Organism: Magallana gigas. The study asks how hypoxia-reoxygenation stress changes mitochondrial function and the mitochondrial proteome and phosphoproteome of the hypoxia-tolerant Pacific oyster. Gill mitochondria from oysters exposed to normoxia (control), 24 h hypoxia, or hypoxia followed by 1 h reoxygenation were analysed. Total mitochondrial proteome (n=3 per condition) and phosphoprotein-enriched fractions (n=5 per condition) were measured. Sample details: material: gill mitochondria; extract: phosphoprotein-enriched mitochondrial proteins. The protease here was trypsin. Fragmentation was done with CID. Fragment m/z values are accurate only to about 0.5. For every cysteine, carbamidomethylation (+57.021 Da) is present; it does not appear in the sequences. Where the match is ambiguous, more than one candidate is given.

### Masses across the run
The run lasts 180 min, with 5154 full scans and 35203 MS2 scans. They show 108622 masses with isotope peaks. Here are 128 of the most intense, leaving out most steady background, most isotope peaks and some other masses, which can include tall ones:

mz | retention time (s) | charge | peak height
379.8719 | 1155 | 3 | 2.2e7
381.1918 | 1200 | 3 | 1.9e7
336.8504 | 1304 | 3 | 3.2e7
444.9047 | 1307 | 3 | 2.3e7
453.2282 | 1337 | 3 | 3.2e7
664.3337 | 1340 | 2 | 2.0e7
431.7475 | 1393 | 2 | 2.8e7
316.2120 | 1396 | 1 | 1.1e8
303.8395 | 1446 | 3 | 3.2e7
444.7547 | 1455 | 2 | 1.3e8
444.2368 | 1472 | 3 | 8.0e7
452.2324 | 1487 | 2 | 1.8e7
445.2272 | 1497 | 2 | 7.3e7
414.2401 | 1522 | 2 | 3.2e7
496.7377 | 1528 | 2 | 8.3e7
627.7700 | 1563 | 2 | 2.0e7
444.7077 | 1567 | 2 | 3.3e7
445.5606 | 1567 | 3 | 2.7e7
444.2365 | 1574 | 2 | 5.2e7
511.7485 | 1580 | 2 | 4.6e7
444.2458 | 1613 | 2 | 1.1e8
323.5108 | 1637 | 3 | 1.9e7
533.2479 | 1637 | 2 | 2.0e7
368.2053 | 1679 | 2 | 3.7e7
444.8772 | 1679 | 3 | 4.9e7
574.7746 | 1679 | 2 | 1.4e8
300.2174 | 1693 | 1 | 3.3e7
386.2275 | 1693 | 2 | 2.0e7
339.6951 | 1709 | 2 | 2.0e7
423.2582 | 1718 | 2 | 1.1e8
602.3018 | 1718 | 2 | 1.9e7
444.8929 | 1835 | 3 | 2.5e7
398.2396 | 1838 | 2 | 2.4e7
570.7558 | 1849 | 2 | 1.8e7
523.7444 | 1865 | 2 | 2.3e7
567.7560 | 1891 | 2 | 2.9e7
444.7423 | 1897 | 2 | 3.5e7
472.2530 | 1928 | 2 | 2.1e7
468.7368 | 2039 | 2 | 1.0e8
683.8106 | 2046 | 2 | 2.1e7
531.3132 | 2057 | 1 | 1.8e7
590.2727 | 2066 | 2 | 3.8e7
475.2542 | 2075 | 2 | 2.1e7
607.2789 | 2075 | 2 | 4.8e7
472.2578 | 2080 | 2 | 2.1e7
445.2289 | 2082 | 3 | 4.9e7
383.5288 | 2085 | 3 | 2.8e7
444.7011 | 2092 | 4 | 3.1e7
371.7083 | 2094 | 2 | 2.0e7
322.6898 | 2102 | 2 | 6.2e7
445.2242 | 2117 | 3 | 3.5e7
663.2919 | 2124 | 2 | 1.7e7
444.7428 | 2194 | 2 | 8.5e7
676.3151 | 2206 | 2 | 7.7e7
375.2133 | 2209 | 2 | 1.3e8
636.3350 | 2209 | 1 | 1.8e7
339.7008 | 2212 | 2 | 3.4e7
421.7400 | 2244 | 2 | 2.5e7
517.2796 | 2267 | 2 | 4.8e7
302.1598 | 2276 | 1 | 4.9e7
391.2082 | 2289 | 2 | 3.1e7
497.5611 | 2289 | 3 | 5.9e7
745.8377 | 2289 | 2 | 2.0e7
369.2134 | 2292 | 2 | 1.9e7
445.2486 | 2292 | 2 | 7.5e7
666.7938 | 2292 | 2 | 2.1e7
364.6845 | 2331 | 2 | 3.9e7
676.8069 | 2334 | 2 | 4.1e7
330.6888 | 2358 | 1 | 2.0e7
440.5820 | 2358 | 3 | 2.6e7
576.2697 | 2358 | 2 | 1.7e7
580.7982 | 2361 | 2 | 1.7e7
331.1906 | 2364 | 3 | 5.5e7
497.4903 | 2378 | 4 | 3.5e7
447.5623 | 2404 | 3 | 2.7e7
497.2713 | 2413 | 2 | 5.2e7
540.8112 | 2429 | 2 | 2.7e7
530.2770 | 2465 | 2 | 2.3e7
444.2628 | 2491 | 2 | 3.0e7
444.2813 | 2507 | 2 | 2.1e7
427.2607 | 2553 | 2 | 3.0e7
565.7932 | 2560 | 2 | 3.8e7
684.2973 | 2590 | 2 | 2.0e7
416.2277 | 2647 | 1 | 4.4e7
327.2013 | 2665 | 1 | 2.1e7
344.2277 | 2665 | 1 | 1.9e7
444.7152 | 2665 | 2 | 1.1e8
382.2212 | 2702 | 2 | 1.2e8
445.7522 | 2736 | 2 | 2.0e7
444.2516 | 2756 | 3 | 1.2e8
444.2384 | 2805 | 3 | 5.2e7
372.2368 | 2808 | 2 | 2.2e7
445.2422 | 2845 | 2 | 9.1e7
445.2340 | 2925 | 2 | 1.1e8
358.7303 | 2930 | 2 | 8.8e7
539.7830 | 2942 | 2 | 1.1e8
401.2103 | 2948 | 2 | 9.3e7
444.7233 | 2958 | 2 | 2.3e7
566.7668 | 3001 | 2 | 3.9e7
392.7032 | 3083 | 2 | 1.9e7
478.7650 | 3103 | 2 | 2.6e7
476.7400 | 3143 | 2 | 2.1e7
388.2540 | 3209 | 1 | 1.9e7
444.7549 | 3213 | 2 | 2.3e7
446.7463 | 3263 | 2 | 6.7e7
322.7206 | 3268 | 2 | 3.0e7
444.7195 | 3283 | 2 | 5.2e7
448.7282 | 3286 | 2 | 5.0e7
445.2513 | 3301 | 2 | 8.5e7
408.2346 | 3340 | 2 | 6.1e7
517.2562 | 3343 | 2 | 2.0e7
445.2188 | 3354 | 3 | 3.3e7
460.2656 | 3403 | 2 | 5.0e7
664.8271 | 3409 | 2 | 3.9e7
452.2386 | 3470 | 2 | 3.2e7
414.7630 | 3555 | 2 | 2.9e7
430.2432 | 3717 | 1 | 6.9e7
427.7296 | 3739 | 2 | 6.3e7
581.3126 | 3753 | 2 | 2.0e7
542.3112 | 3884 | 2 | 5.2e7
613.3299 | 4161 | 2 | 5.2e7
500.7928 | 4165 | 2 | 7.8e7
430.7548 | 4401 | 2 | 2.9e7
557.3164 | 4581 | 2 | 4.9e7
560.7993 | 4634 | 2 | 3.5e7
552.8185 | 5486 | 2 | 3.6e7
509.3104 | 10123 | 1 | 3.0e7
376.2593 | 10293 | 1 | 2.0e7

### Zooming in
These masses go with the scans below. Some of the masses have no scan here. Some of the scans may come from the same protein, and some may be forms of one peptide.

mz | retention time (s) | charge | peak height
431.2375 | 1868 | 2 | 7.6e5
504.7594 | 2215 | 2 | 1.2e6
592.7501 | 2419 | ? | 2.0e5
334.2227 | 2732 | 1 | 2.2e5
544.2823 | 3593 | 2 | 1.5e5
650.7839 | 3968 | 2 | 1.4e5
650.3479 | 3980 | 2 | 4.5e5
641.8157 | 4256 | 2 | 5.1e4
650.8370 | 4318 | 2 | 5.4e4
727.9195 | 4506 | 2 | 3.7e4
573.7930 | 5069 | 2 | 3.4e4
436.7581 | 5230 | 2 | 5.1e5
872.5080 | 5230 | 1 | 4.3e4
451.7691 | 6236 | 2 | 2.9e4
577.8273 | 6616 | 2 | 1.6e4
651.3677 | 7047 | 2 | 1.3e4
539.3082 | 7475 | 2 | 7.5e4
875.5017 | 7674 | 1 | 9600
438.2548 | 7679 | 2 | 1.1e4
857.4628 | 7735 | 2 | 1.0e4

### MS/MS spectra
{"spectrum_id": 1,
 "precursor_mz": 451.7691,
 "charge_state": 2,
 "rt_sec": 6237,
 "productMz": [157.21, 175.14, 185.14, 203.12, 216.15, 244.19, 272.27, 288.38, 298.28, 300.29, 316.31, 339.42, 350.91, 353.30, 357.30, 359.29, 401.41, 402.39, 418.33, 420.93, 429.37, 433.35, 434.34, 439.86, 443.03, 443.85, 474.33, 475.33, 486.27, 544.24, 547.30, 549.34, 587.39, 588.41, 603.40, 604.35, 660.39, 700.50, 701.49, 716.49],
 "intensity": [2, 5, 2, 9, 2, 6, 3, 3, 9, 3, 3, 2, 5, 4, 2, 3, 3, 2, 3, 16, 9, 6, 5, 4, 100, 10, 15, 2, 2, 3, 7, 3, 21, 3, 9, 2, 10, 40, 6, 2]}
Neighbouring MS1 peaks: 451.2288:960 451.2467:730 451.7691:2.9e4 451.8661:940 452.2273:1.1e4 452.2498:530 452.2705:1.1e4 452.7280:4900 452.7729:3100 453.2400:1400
Peak labels: y3 +ALR = 359.29; y4 +D = 474.33; y5 +L = 587.39; y6 +L = 700.50; y6 2+ = 350.91; b2 +TT = 203.12; b3 +L = 316.31; b4 +L = 429.37; b5 +D = 544.24; b2-H2O = 185.14; b3-H2O = 298.28; precursor-H2O 2+ = 443.03; y4 isotope = 475.33; y5 isotope = 588.41; y6 isotope = 701.49
Proposed sequence: TTLLDALR [very strong, 99%]
From: Tyrosine-protein kinase receptor (CGI_10020838, K1R4P4, Magallana gigas)

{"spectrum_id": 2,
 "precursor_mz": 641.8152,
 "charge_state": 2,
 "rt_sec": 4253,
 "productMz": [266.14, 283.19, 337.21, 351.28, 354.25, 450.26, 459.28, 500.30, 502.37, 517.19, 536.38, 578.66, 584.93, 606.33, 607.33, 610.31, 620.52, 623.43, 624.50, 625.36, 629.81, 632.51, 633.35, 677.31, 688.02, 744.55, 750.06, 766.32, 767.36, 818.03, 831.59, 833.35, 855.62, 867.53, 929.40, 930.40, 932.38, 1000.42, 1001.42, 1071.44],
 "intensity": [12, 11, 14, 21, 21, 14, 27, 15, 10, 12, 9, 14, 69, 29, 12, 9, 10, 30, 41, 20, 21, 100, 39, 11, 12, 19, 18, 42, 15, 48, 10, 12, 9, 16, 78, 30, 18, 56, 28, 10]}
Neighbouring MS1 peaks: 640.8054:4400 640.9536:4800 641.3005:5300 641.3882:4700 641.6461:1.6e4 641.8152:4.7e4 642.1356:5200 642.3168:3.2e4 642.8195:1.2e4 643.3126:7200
Peak labels: y3 +GFK = 351.28; y4 +V = 450.26; y6 +GV = 606.33; y7 +C = 766.32; y8 +Y = 929.40; y9 +A = 1000.42; y10 +A = 1071.44; y10 2+ = 536.38; y11 2+ +P = 584.93; b3 +NPA = 283.19; b4 +A = 354.25; b5 +Y = 517.19; b6 +C = 677.31; b8 +GV = 833.35; b9 +V = 932.38; b3-NH3 = 266.14; b4-NH3 = 337.21; precursor-H2O 2+ = 632.51; y6 isotope = 607.33; y7 isotope = 767.36; y8 isotope = 930.40; y9 isotope = 1001.42
Proposed sequence: NPAAYCGVVGFK [very strong, 99%]
From: Glutamyl-tRNA(Gln) amidotransferase subunit A, mitochondrial (A0A8W8J513, Magallana gigas)

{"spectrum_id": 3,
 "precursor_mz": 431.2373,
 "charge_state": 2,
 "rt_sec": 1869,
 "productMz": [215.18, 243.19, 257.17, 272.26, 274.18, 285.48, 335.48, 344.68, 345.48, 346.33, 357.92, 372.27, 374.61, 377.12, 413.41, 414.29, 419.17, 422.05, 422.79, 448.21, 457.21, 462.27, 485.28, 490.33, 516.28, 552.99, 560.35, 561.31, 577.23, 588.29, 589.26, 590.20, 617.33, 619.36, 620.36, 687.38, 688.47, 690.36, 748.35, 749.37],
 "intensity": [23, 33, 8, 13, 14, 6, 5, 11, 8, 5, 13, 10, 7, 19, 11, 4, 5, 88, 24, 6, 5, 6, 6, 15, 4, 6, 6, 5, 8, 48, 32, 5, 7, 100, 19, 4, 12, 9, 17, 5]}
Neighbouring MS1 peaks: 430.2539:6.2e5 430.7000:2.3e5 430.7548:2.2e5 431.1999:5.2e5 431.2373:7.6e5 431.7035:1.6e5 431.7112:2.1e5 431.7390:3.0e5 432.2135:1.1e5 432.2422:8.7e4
Peak labels: y3 +TTR = 377.12; y4 +L = 490.33; y5 +E = 619.36; y6 +E = 748.35; b2 +IE = 243.19; b3 +E = 372.27; b4 +L = 485.28; b6 +TT = 687.38; a2 = 215.18; precursor-H2O 2+ = 422.05; y5 isotope = 620.36; y6 isotope = 749.37
Proposed sequence: IEELTTR [strong, 95%]
From: C-type lectin domain-containing protein (A0A8W8LI91, Magallana gigas)

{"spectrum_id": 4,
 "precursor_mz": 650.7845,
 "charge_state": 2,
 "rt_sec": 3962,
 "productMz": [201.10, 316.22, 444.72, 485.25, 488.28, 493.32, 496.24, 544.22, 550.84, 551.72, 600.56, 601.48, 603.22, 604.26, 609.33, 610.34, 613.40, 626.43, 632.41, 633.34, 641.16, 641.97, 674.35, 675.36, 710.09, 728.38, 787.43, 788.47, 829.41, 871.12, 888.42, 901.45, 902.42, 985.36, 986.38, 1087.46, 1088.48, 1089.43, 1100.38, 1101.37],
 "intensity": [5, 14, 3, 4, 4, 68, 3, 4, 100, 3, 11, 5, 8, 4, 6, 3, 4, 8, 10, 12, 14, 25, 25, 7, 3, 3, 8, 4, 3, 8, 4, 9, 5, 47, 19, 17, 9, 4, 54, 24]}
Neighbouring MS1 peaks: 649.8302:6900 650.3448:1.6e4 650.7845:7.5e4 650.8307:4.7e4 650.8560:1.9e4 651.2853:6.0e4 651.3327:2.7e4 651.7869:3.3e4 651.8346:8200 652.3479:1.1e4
Peak labels: y3 +FYR = 485.25; y5 +QD = 728.38; y6 +C = 888.42; y6 2+ = 444.72; y7 +P = 985.36; y7 2+ = 493.32; y8 +D = 1100.38; y8 2+ = 550.84; y9 2+ +V = 600.56; b2 +TV = 201.10; b3 +D = 316.22; precursor-H2O 2+ = 641.97; y7 isotope = 986.38; y8 isotope = 1101.37
Proposed sequence: TVDPCQDFYR [very strong, 99%]
From: Endothelin-converting enzyme 1 (A0A8W8NTG4, Magallana gigas)

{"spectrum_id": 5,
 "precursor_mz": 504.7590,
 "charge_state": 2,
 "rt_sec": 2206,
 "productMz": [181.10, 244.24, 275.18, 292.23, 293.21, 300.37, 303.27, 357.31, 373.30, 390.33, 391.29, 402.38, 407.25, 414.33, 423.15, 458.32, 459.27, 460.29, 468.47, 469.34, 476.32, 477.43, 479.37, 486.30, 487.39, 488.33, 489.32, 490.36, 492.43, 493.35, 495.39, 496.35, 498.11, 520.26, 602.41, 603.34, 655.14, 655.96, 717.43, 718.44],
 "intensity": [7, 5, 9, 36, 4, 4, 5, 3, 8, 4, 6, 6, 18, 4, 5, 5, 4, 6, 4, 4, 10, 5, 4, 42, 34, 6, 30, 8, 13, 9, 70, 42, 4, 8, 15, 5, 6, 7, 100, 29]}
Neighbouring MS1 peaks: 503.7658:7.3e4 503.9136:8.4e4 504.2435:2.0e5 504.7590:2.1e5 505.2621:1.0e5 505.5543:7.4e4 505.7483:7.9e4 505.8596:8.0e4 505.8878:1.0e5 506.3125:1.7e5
Peak labels: y2 +QR = 303.27; y3 +V = 402.38; y4 +S = 489.32; y5 +I = 602.41; y6 +D = 717.43; b2 +YQ = 292.23; b3 +D = 407.25; b4 +I = 520.26; b2-NH3 = 275.18; precursor-H2O 2+ = 495.39; y4 isotope = 490.36; y5 isotope = 603.34; y6 isotope = 718.44
Proposed sequence: YQDISVQR [very strong, 99%]
From: DnaJ-like protein subfamily C member 30 (CGI_10000691, K1QH24, Magallana gigas)

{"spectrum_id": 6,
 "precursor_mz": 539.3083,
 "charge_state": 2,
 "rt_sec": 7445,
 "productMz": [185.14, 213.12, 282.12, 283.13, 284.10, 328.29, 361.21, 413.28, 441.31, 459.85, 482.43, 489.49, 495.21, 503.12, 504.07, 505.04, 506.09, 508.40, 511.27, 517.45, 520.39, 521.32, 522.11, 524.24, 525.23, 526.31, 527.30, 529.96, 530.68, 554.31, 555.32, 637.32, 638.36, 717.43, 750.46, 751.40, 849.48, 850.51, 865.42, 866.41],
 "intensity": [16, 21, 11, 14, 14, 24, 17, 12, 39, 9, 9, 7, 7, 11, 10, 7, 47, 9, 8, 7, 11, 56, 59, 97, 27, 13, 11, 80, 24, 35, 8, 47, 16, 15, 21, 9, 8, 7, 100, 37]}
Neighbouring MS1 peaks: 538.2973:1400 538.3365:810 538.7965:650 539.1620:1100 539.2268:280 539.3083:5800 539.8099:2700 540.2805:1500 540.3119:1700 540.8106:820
Peak labels: y2 +WR = 361.21; y3 +Y = 524.24; y4 +I = 637.32; y5 +L = 750.46; y6 +D = 865.42; b2 +VL = 213.12; b3 +D = 328.29; b4 +L = 441.31; b5 +I = 554.31; b6 +Y = 717.43; a2 = 185.14; a4 = 413.28; precursor-H2O 2+ = 529.96; y3 isotope = 525.23; b5 isotope = 555.32; y4 isotope = 638.36; y5 isotope = 751.40; y6 isotope = 866.41
Proposed sequence: VLDLIYWR [very strong, 99%]
From: Reticulon-like protein (A0A8W8I6E8, Magallana gigas)

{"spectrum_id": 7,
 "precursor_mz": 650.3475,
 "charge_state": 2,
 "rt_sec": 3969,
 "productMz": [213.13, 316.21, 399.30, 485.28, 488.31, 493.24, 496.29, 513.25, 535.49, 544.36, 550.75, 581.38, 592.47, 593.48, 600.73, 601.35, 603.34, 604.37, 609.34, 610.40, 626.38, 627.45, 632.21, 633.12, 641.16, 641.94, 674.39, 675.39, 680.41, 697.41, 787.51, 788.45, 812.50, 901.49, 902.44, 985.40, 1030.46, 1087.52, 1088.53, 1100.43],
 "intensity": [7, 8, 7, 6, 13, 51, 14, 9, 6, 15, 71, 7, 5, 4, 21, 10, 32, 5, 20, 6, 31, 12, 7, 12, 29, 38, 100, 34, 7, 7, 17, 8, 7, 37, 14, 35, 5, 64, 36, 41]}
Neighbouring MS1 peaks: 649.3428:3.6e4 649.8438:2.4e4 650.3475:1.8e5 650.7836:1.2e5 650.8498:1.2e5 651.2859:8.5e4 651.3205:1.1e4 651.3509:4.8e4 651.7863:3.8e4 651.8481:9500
Peak labels: y5 = 488.31; y6 +D = 603.34; y7 +A = 674.39; y8 +I = 787.51; y9 +N = 901.49; y10 +E = 1030.46; y11 +G = 1087.52; y11 2+ = 544.36; y12 2+ +L = 600.73; b2 +VL = 213.13; b4 +GE = 399.30; b5 +N = 513.25; b6 +I = 626.38; b7 +A = 697.41; b8 +D = 812.50; y11-H2O 2+ = 535.49; b5-NH3 = 496.29; b6-NH3 = 609.34; b7-NH3 = 680.41; a5 = 485.28; precursor-H2O 2+ = 641.16; y6 isotope = 604.37; b6-NH3 isotope = 610.40; b6 isotope = 627.45; y7 isotope = 675.39; y8 isotope = 788.45; y9 isotope = 902.44; y11 isotope = 1088.53
Proposed sequence: VLGENIADNGGLK [very strong, 99%]
From: Endothelin-converting enzyme 1 (A0A8W8NTG4, Magallana gigas)

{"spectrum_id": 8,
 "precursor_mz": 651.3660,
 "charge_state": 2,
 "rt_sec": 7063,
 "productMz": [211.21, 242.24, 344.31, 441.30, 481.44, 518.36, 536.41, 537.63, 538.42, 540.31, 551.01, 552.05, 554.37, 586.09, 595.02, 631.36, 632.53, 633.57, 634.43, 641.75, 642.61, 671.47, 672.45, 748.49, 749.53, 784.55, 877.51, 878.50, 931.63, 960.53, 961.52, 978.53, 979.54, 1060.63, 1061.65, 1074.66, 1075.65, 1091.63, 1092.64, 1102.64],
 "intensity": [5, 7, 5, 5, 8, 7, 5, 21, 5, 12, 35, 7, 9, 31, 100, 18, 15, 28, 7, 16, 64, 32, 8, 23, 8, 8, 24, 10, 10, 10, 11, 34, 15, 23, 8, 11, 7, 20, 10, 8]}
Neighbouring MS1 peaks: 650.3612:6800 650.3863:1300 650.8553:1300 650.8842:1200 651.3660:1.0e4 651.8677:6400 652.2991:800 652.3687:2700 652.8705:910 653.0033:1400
Peak labels: y6 = 748.49; y7 +E = 877.51; y8 +T = 978.53; y9 +L = 1091.63; y10 2+ +P = 595.02; b2 +IP = 211.21; b5 +LTE = 554.37; y5-H2O = 631.36; y8-H2O = 960.53; y8-NH3 = 961.52; y9-NH3 = 1074.66; y10-H2O 2+ = 586.09; b5-H2O = 536.41; precursor-H2O 2+ = 642.61; y6 isotope = 749.53; y7 isotope = 878.50; y8 isotope = 979.54; y9-NH3 isotope = 1075.65; y9 isotope = 1092.64
Proposed sequence: IPLTEVPFVMR [very strong, 99%]
From: Cilia- and flagella-associated protein 251 (A0A8W8K1Y8, Magallana gigas)

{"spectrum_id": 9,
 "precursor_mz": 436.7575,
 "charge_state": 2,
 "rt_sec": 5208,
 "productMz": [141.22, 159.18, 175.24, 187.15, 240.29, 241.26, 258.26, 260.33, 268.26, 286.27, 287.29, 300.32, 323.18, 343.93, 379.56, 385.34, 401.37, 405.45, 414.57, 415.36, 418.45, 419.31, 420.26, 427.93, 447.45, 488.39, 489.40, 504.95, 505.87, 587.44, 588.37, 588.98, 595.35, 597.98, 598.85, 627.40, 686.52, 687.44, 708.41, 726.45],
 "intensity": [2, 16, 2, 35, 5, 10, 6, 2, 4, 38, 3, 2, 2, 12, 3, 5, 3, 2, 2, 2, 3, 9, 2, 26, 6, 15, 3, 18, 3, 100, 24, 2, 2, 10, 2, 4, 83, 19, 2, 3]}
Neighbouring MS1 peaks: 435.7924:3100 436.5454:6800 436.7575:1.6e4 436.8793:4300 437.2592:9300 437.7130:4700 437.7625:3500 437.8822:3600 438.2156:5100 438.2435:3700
Peak labels: y2 +LK = 260.33; y4 +DI = 488.39; y5 +V = 587.44; y6 +V = 686.52; y6 2+ = 343.93; y7 2+ +A = 379.56; b2 +DA = 187.15; b3 +V = 286.27; b4 +V = 385.34; b7 +DIL = 726.45; b3-H2O = 268.26; b6-H2O = 595.35; a2 = 159.18; a3 = 258.26; precursor-H2O 2+ = 427.93; y4 isotope = 489.40; y5 isotope = 588.37; y6 isotope = 687.44
Proposed sequence: DAVVDILK [very strong, 99%]
From: Reticulon-like protein (A0A8W8I6E8, Magallana gigas)

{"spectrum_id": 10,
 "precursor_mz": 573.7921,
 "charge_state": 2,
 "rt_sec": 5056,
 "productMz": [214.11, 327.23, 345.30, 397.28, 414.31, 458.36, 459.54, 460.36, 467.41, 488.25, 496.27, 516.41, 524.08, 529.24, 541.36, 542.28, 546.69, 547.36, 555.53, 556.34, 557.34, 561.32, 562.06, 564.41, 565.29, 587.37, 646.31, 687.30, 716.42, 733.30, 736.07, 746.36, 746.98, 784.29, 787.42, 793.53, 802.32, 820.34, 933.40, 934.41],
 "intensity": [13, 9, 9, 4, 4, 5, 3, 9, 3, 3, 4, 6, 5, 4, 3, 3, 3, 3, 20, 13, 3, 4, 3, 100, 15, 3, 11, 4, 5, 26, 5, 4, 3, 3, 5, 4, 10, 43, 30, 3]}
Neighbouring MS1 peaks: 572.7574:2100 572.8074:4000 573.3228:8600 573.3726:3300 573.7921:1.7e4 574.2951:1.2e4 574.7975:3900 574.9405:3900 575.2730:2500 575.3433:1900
Peak labels: y3 +PTK = 345.30; y4 +D = 460.36; y5 +W = 646.31; y6 +S = 733.30; y7 +S = 820.34; y8 +L = 933.40; y8 2+ = 467.41; b2 +VN = 214.11; b3 +L = 327.23; b4 +S = 414.31; b6 +SW = 687.30; b7 +D = 802.32; y6-NH3 = 716.42; b4-NH3 = 397.28; b7-H2O = 784.29; precursor-H2O 2+ = 564.41; y8 isotope = 934.41
Proposed sequence: VNLSSWDPTK [very strong, 99%]
From: Actin (CGI_10020997, K1QEQ1, Magallana gigas)

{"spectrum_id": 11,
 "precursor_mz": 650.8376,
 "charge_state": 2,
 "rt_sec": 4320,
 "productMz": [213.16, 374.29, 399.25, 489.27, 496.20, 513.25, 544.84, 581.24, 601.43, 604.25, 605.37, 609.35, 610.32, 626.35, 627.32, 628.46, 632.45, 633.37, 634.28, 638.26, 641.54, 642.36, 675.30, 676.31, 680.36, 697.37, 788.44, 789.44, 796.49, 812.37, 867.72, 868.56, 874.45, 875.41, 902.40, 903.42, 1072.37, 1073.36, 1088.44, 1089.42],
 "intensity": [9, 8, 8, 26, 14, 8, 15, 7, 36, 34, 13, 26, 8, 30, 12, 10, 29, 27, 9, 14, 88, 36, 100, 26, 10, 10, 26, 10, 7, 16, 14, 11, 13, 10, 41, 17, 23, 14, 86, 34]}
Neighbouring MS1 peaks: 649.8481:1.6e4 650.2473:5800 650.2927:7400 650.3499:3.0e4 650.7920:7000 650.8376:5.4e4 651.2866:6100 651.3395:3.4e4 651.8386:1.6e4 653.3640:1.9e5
Compared with scan 7, this peptide measures about 0.98 Da heavier. Recurring here: scan 7's b2, b4, b5, b6, b7, b8 and y11 2+.
Peak labels: y4 = 374.29; y5 +N(+0.98) = 489.27; y6 +D = 604.25; y7 +A = 675.30; y8 +I = 788.44; y9 +N = 902.40; y11 +GE = 1088.44; y11 2+ = 544.84; y12 2+ +L = 601.43; b2 +VL = 213.16; b4 +GE = 399.25; b5 +N = 513.25; b6 +I = 626.35; b7 +A = 697.37; b8 +D = 812.37; b5-NH3 = 496.20; b6-NH3 = 609.35; b7-NH3 = 680.36; precursor-H2O 2+ = 641.54; y6 isotope = 605.37; b6-NH3 isotope = 610.32; b6 isotope = 627.32; y7 isotope = 676.31; y8 isotope = 789.44; y9 isotope = 903.42; y11 isotope = 1089.42
Proposed sequence: VLGENIADN(+0.98)GGLK [very strong, 98%]
From: Endothelin-converting enzyme 1 (A0A8W8NTG4, Magallana gigas)

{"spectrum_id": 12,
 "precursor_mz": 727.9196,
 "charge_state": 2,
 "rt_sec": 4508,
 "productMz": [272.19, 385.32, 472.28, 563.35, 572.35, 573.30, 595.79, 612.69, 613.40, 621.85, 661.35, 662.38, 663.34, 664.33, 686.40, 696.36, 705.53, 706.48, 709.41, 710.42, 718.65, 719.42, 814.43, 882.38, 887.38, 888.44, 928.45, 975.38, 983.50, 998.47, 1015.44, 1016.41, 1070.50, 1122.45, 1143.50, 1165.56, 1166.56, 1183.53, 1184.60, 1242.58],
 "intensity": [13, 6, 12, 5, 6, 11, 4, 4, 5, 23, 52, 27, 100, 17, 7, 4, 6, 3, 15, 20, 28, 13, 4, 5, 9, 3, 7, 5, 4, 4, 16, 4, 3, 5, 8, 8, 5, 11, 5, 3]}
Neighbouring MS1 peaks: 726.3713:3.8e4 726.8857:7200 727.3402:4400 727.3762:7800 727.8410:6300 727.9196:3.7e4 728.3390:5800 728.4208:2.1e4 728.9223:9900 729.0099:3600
Peak labels: y2 +PR = 272.19; y3 +L = 385.32; y4 +S = 472.28; y5 +T = 573.30; y6 +L = 686.40; y7 +Q = 814.43; y8 +N = 928.45; y9 +S = 1015.44; y10 +Q = 1143.50; y10 2+ = 572.35; y11 +V = 1242.58; y11 2+ = 621.85; b8 = 882.38; b9 +T = 983.50; b10 +S = 1070.50; b11 +L = 1183.53; y9-NH3 = 998.47; y10-H2O 2+ = 563.35; b11-H2O = 1165.56; precursor-H2O 2+ = 718.65; y9 isotope = 1016.41; b11 isotope = 1184.60
Proposed sequence: LVVQSNQLTSLPR [very strong, 99%]
From: Leucine-rich repeat protein soc-2 homolog (A0A8W8NC49, Magallana gigas)

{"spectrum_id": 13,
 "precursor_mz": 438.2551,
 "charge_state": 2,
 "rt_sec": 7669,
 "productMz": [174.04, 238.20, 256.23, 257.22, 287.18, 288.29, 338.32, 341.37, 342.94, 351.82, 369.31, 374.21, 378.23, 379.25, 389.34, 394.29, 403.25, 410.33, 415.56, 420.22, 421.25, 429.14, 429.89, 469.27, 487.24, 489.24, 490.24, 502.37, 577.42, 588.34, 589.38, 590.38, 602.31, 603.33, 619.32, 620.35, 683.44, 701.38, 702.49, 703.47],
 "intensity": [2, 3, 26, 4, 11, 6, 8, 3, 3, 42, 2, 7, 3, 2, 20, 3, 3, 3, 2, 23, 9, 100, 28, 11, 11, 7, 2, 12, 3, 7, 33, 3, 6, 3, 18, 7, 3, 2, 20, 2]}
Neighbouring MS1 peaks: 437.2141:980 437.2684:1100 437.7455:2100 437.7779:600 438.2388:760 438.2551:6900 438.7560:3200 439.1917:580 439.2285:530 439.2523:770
Peak labels: y3 +TLR = 389.34; y4 +L = 502.37; y5 +S = 589.38; y6 +L = 702.49; y6 2+ = 351.82; b1 +(+42.01)-M = 174.04; b2 +L = 287.18; b3 +S = 374.21; b4 +L = 487.24; b5 +T = 588.34; b6 +L = 701.38; b4-H2O = 469.27; b6-H2O = 683.44; precursor-H2O 2+ = 429.14; y5 isotope = 590.38; y6 isotope = 703.47
Proposed sequence: (+42.01)-MLSLTLR [very strong, 99%]
From: Glutamyl-tRNA(Gln) amidotransferase subunit A, mitochondrial (A0A8W8J513, Magallana gigas)

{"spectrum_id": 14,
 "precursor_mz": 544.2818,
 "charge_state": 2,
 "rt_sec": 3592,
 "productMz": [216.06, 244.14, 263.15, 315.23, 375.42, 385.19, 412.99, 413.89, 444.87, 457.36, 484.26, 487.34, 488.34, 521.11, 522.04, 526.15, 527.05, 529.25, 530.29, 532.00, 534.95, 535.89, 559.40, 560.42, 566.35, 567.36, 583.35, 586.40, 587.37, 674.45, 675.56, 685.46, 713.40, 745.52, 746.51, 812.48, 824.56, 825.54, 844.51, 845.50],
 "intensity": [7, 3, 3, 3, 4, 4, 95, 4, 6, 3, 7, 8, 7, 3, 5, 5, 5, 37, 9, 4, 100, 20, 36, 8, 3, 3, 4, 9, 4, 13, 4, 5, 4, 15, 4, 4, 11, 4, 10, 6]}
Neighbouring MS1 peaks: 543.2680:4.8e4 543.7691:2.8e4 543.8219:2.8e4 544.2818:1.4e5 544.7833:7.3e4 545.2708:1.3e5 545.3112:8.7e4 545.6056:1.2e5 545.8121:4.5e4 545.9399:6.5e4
Peak labels: no assignments
Proposed sequence: unassigned

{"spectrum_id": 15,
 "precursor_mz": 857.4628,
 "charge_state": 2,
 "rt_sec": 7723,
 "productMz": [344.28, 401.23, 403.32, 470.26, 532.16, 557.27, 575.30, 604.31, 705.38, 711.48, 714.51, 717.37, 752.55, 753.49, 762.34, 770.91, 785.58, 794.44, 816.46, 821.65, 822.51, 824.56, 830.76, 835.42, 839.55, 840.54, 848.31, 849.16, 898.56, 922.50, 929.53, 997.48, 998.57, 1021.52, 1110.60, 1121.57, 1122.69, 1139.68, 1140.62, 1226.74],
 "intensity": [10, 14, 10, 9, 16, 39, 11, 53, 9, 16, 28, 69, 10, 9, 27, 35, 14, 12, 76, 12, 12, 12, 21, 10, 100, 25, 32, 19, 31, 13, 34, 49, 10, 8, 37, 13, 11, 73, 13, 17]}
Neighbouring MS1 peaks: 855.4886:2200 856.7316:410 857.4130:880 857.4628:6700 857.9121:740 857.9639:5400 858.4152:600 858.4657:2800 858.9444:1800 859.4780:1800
Peak labels: y5 = 604.31; y6 +L = 717.37; y7 +V = 816.46; y8 +I = 929.53; y10 +PI = 1139.68; y11 +S = 1226.74; y14 2+ +GGS = 714.51; y15 2+ +I = 770.91; b4 = 401.23; b6 +SS = 575.30; b9 +PII = 898.56; b10 +V = 997.48; b11 +L = 1110.60; y10-H2O = 1121.57; y14-H2O 2+ = 705.38; b5-H2O = 470.26; b6-H2O = 557.27; b3 or y3-H2O = 344.28; precursor-H2O 2+ = 848.31; b10 isotope = 998.57; y10 isotope = 1140.62
Proposed sequence: (+42.01)-MIGGSSPIIVLNQNTK [very strong, 99%]
From: T-complex protein 1 subunit gamma (CGI_10004346, K1R466, Magallana gigas)

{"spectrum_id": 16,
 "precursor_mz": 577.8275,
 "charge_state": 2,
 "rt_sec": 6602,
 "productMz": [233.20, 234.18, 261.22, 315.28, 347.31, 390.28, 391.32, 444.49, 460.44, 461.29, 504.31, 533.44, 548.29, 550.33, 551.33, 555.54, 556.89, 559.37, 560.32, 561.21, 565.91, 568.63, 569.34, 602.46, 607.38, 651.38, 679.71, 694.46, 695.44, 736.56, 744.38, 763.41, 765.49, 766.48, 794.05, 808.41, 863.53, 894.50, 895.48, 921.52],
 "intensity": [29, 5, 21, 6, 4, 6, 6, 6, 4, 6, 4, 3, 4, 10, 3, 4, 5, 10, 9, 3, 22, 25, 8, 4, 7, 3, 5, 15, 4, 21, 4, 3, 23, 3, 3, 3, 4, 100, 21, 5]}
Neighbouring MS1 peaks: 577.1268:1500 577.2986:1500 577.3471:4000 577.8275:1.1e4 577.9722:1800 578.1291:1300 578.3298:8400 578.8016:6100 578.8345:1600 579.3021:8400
Peak labels: y2 +SK = 234.18; y3 +L = 347.31; y4 +L = 460.44; y5 +F = 607.38; y6 +S = 694.46; y7 +A = 765.49; y8 +E = 894.50; y9 2+ +I = 504.31; b2 +FI = 261.22; b3 +E = 390.28; b4 +A = 461.29; b5 +S = 548.29; b7 +FL = 808.41; b8 +L = 921.52; a2 = 233.20; precursor-H2O 2+ = 568.63; y7 isotope = 766.48; y8 isotope = 895.48
Proposed sequence: FIEASFLLSK [very strong, 99%]
From: Endothelin-converting enzyme 1 (A0A8W8NTG4, Magallana gigas)

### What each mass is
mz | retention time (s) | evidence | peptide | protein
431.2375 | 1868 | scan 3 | IEELTTR | C-type lectin domain-containing protein (A0A8W8LI91)
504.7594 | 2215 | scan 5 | YQDISVQR | DnaJ-like protein subfamily C member 30 (K1QH24)
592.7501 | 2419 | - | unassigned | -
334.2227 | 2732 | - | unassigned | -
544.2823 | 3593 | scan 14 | unassigned | -
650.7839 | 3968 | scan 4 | TVDPCQDFYR | Endothelin-converting enzyme 1 (A0A8W8NTG4)
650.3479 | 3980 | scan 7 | VLGENIADNGGLK | Endothelin-converting enzyme 1 (A0A8W8NTG4)
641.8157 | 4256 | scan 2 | NPAAYCGVVGFK | Glutamyl-tRNA(Gln) amidotransferase subunit A, mitochondrial (A0A8W8J513)
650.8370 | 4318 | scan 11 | VLGENIADN(+0.98)GGLK | Endothelin-converting enzyme 1 (A0A8W8NTG4)
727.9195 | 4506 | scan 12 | LVVQSNQLTSLPR | Leucine-rich repeat protein soc-2 homolog (A0A8W8NC49)
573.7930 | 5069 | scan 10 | VNLSSWDPTK | Actin (K1QEQ1)
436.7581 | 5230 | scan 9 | DAVVDILK | Reticulon-like protein (A0A8W8I6E8)
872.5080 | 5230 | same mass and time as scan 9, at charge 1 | DAVVDILK | Reticulon-like protein (A0A8W8I6E8)
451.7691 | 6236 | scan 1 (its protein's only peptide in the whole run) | TTLLDALR | Tyrosine-protein kinase receptor (K1R4P4) (rests on one peptide)
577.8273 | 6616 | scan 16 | FIEASFLLSK | Endothelin-converting enzyme 1 (A0A8W8NTG4)
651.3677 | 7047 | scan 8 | IPLTEVPFVMR | Cilia- and flagella-associated protein 251 (A0A8W8K1Y8)
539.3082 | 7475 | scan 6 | VLDLIYWR | Reticulon-like protein (A0A8W8I6E8)
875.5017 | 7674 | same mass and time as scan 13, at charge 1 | (+42.01)-MLSLTLR | Glutamyl-tRNA(Gln) amidotransferase subunit A, mitochondrial (A0A8W8J513)
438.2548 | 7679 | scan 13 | (+42.01)-MLSLTLR | Glutamyl-tRNA(Gln) amidotransferase subunit A, mitochondrial (A0A8W8J513)
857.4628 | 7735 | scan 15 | (+42.01)-MIGGSSPIIVLNQNTK | T-complex protein 1 subunit gamma (K1R466)

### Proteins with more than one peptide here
- Scans 2 and 13: 2 peptides of Glutamyl-tRNA(Gln) amidotransferase subunit A, mitochondrial (A0A8W8J513, Magallana gigas). These scans cover residues 1-7 and 197-208 of its 509 residues.
- Scans 4, 7, 11 and 16: 3 peptides of Endothelin-converting enzyme 1 (A0A8W8NTG4, Magallana gigas). These scans cover residues 115-124, 416-425 and 669-681 of its 777 residues.
- Scans 6 and 9: 2 peptides of Reticulon-like protein (A0A8W8I6E8, Magallana gigas). These scans cover residues 154-161 and 239-246 of its 343 residues.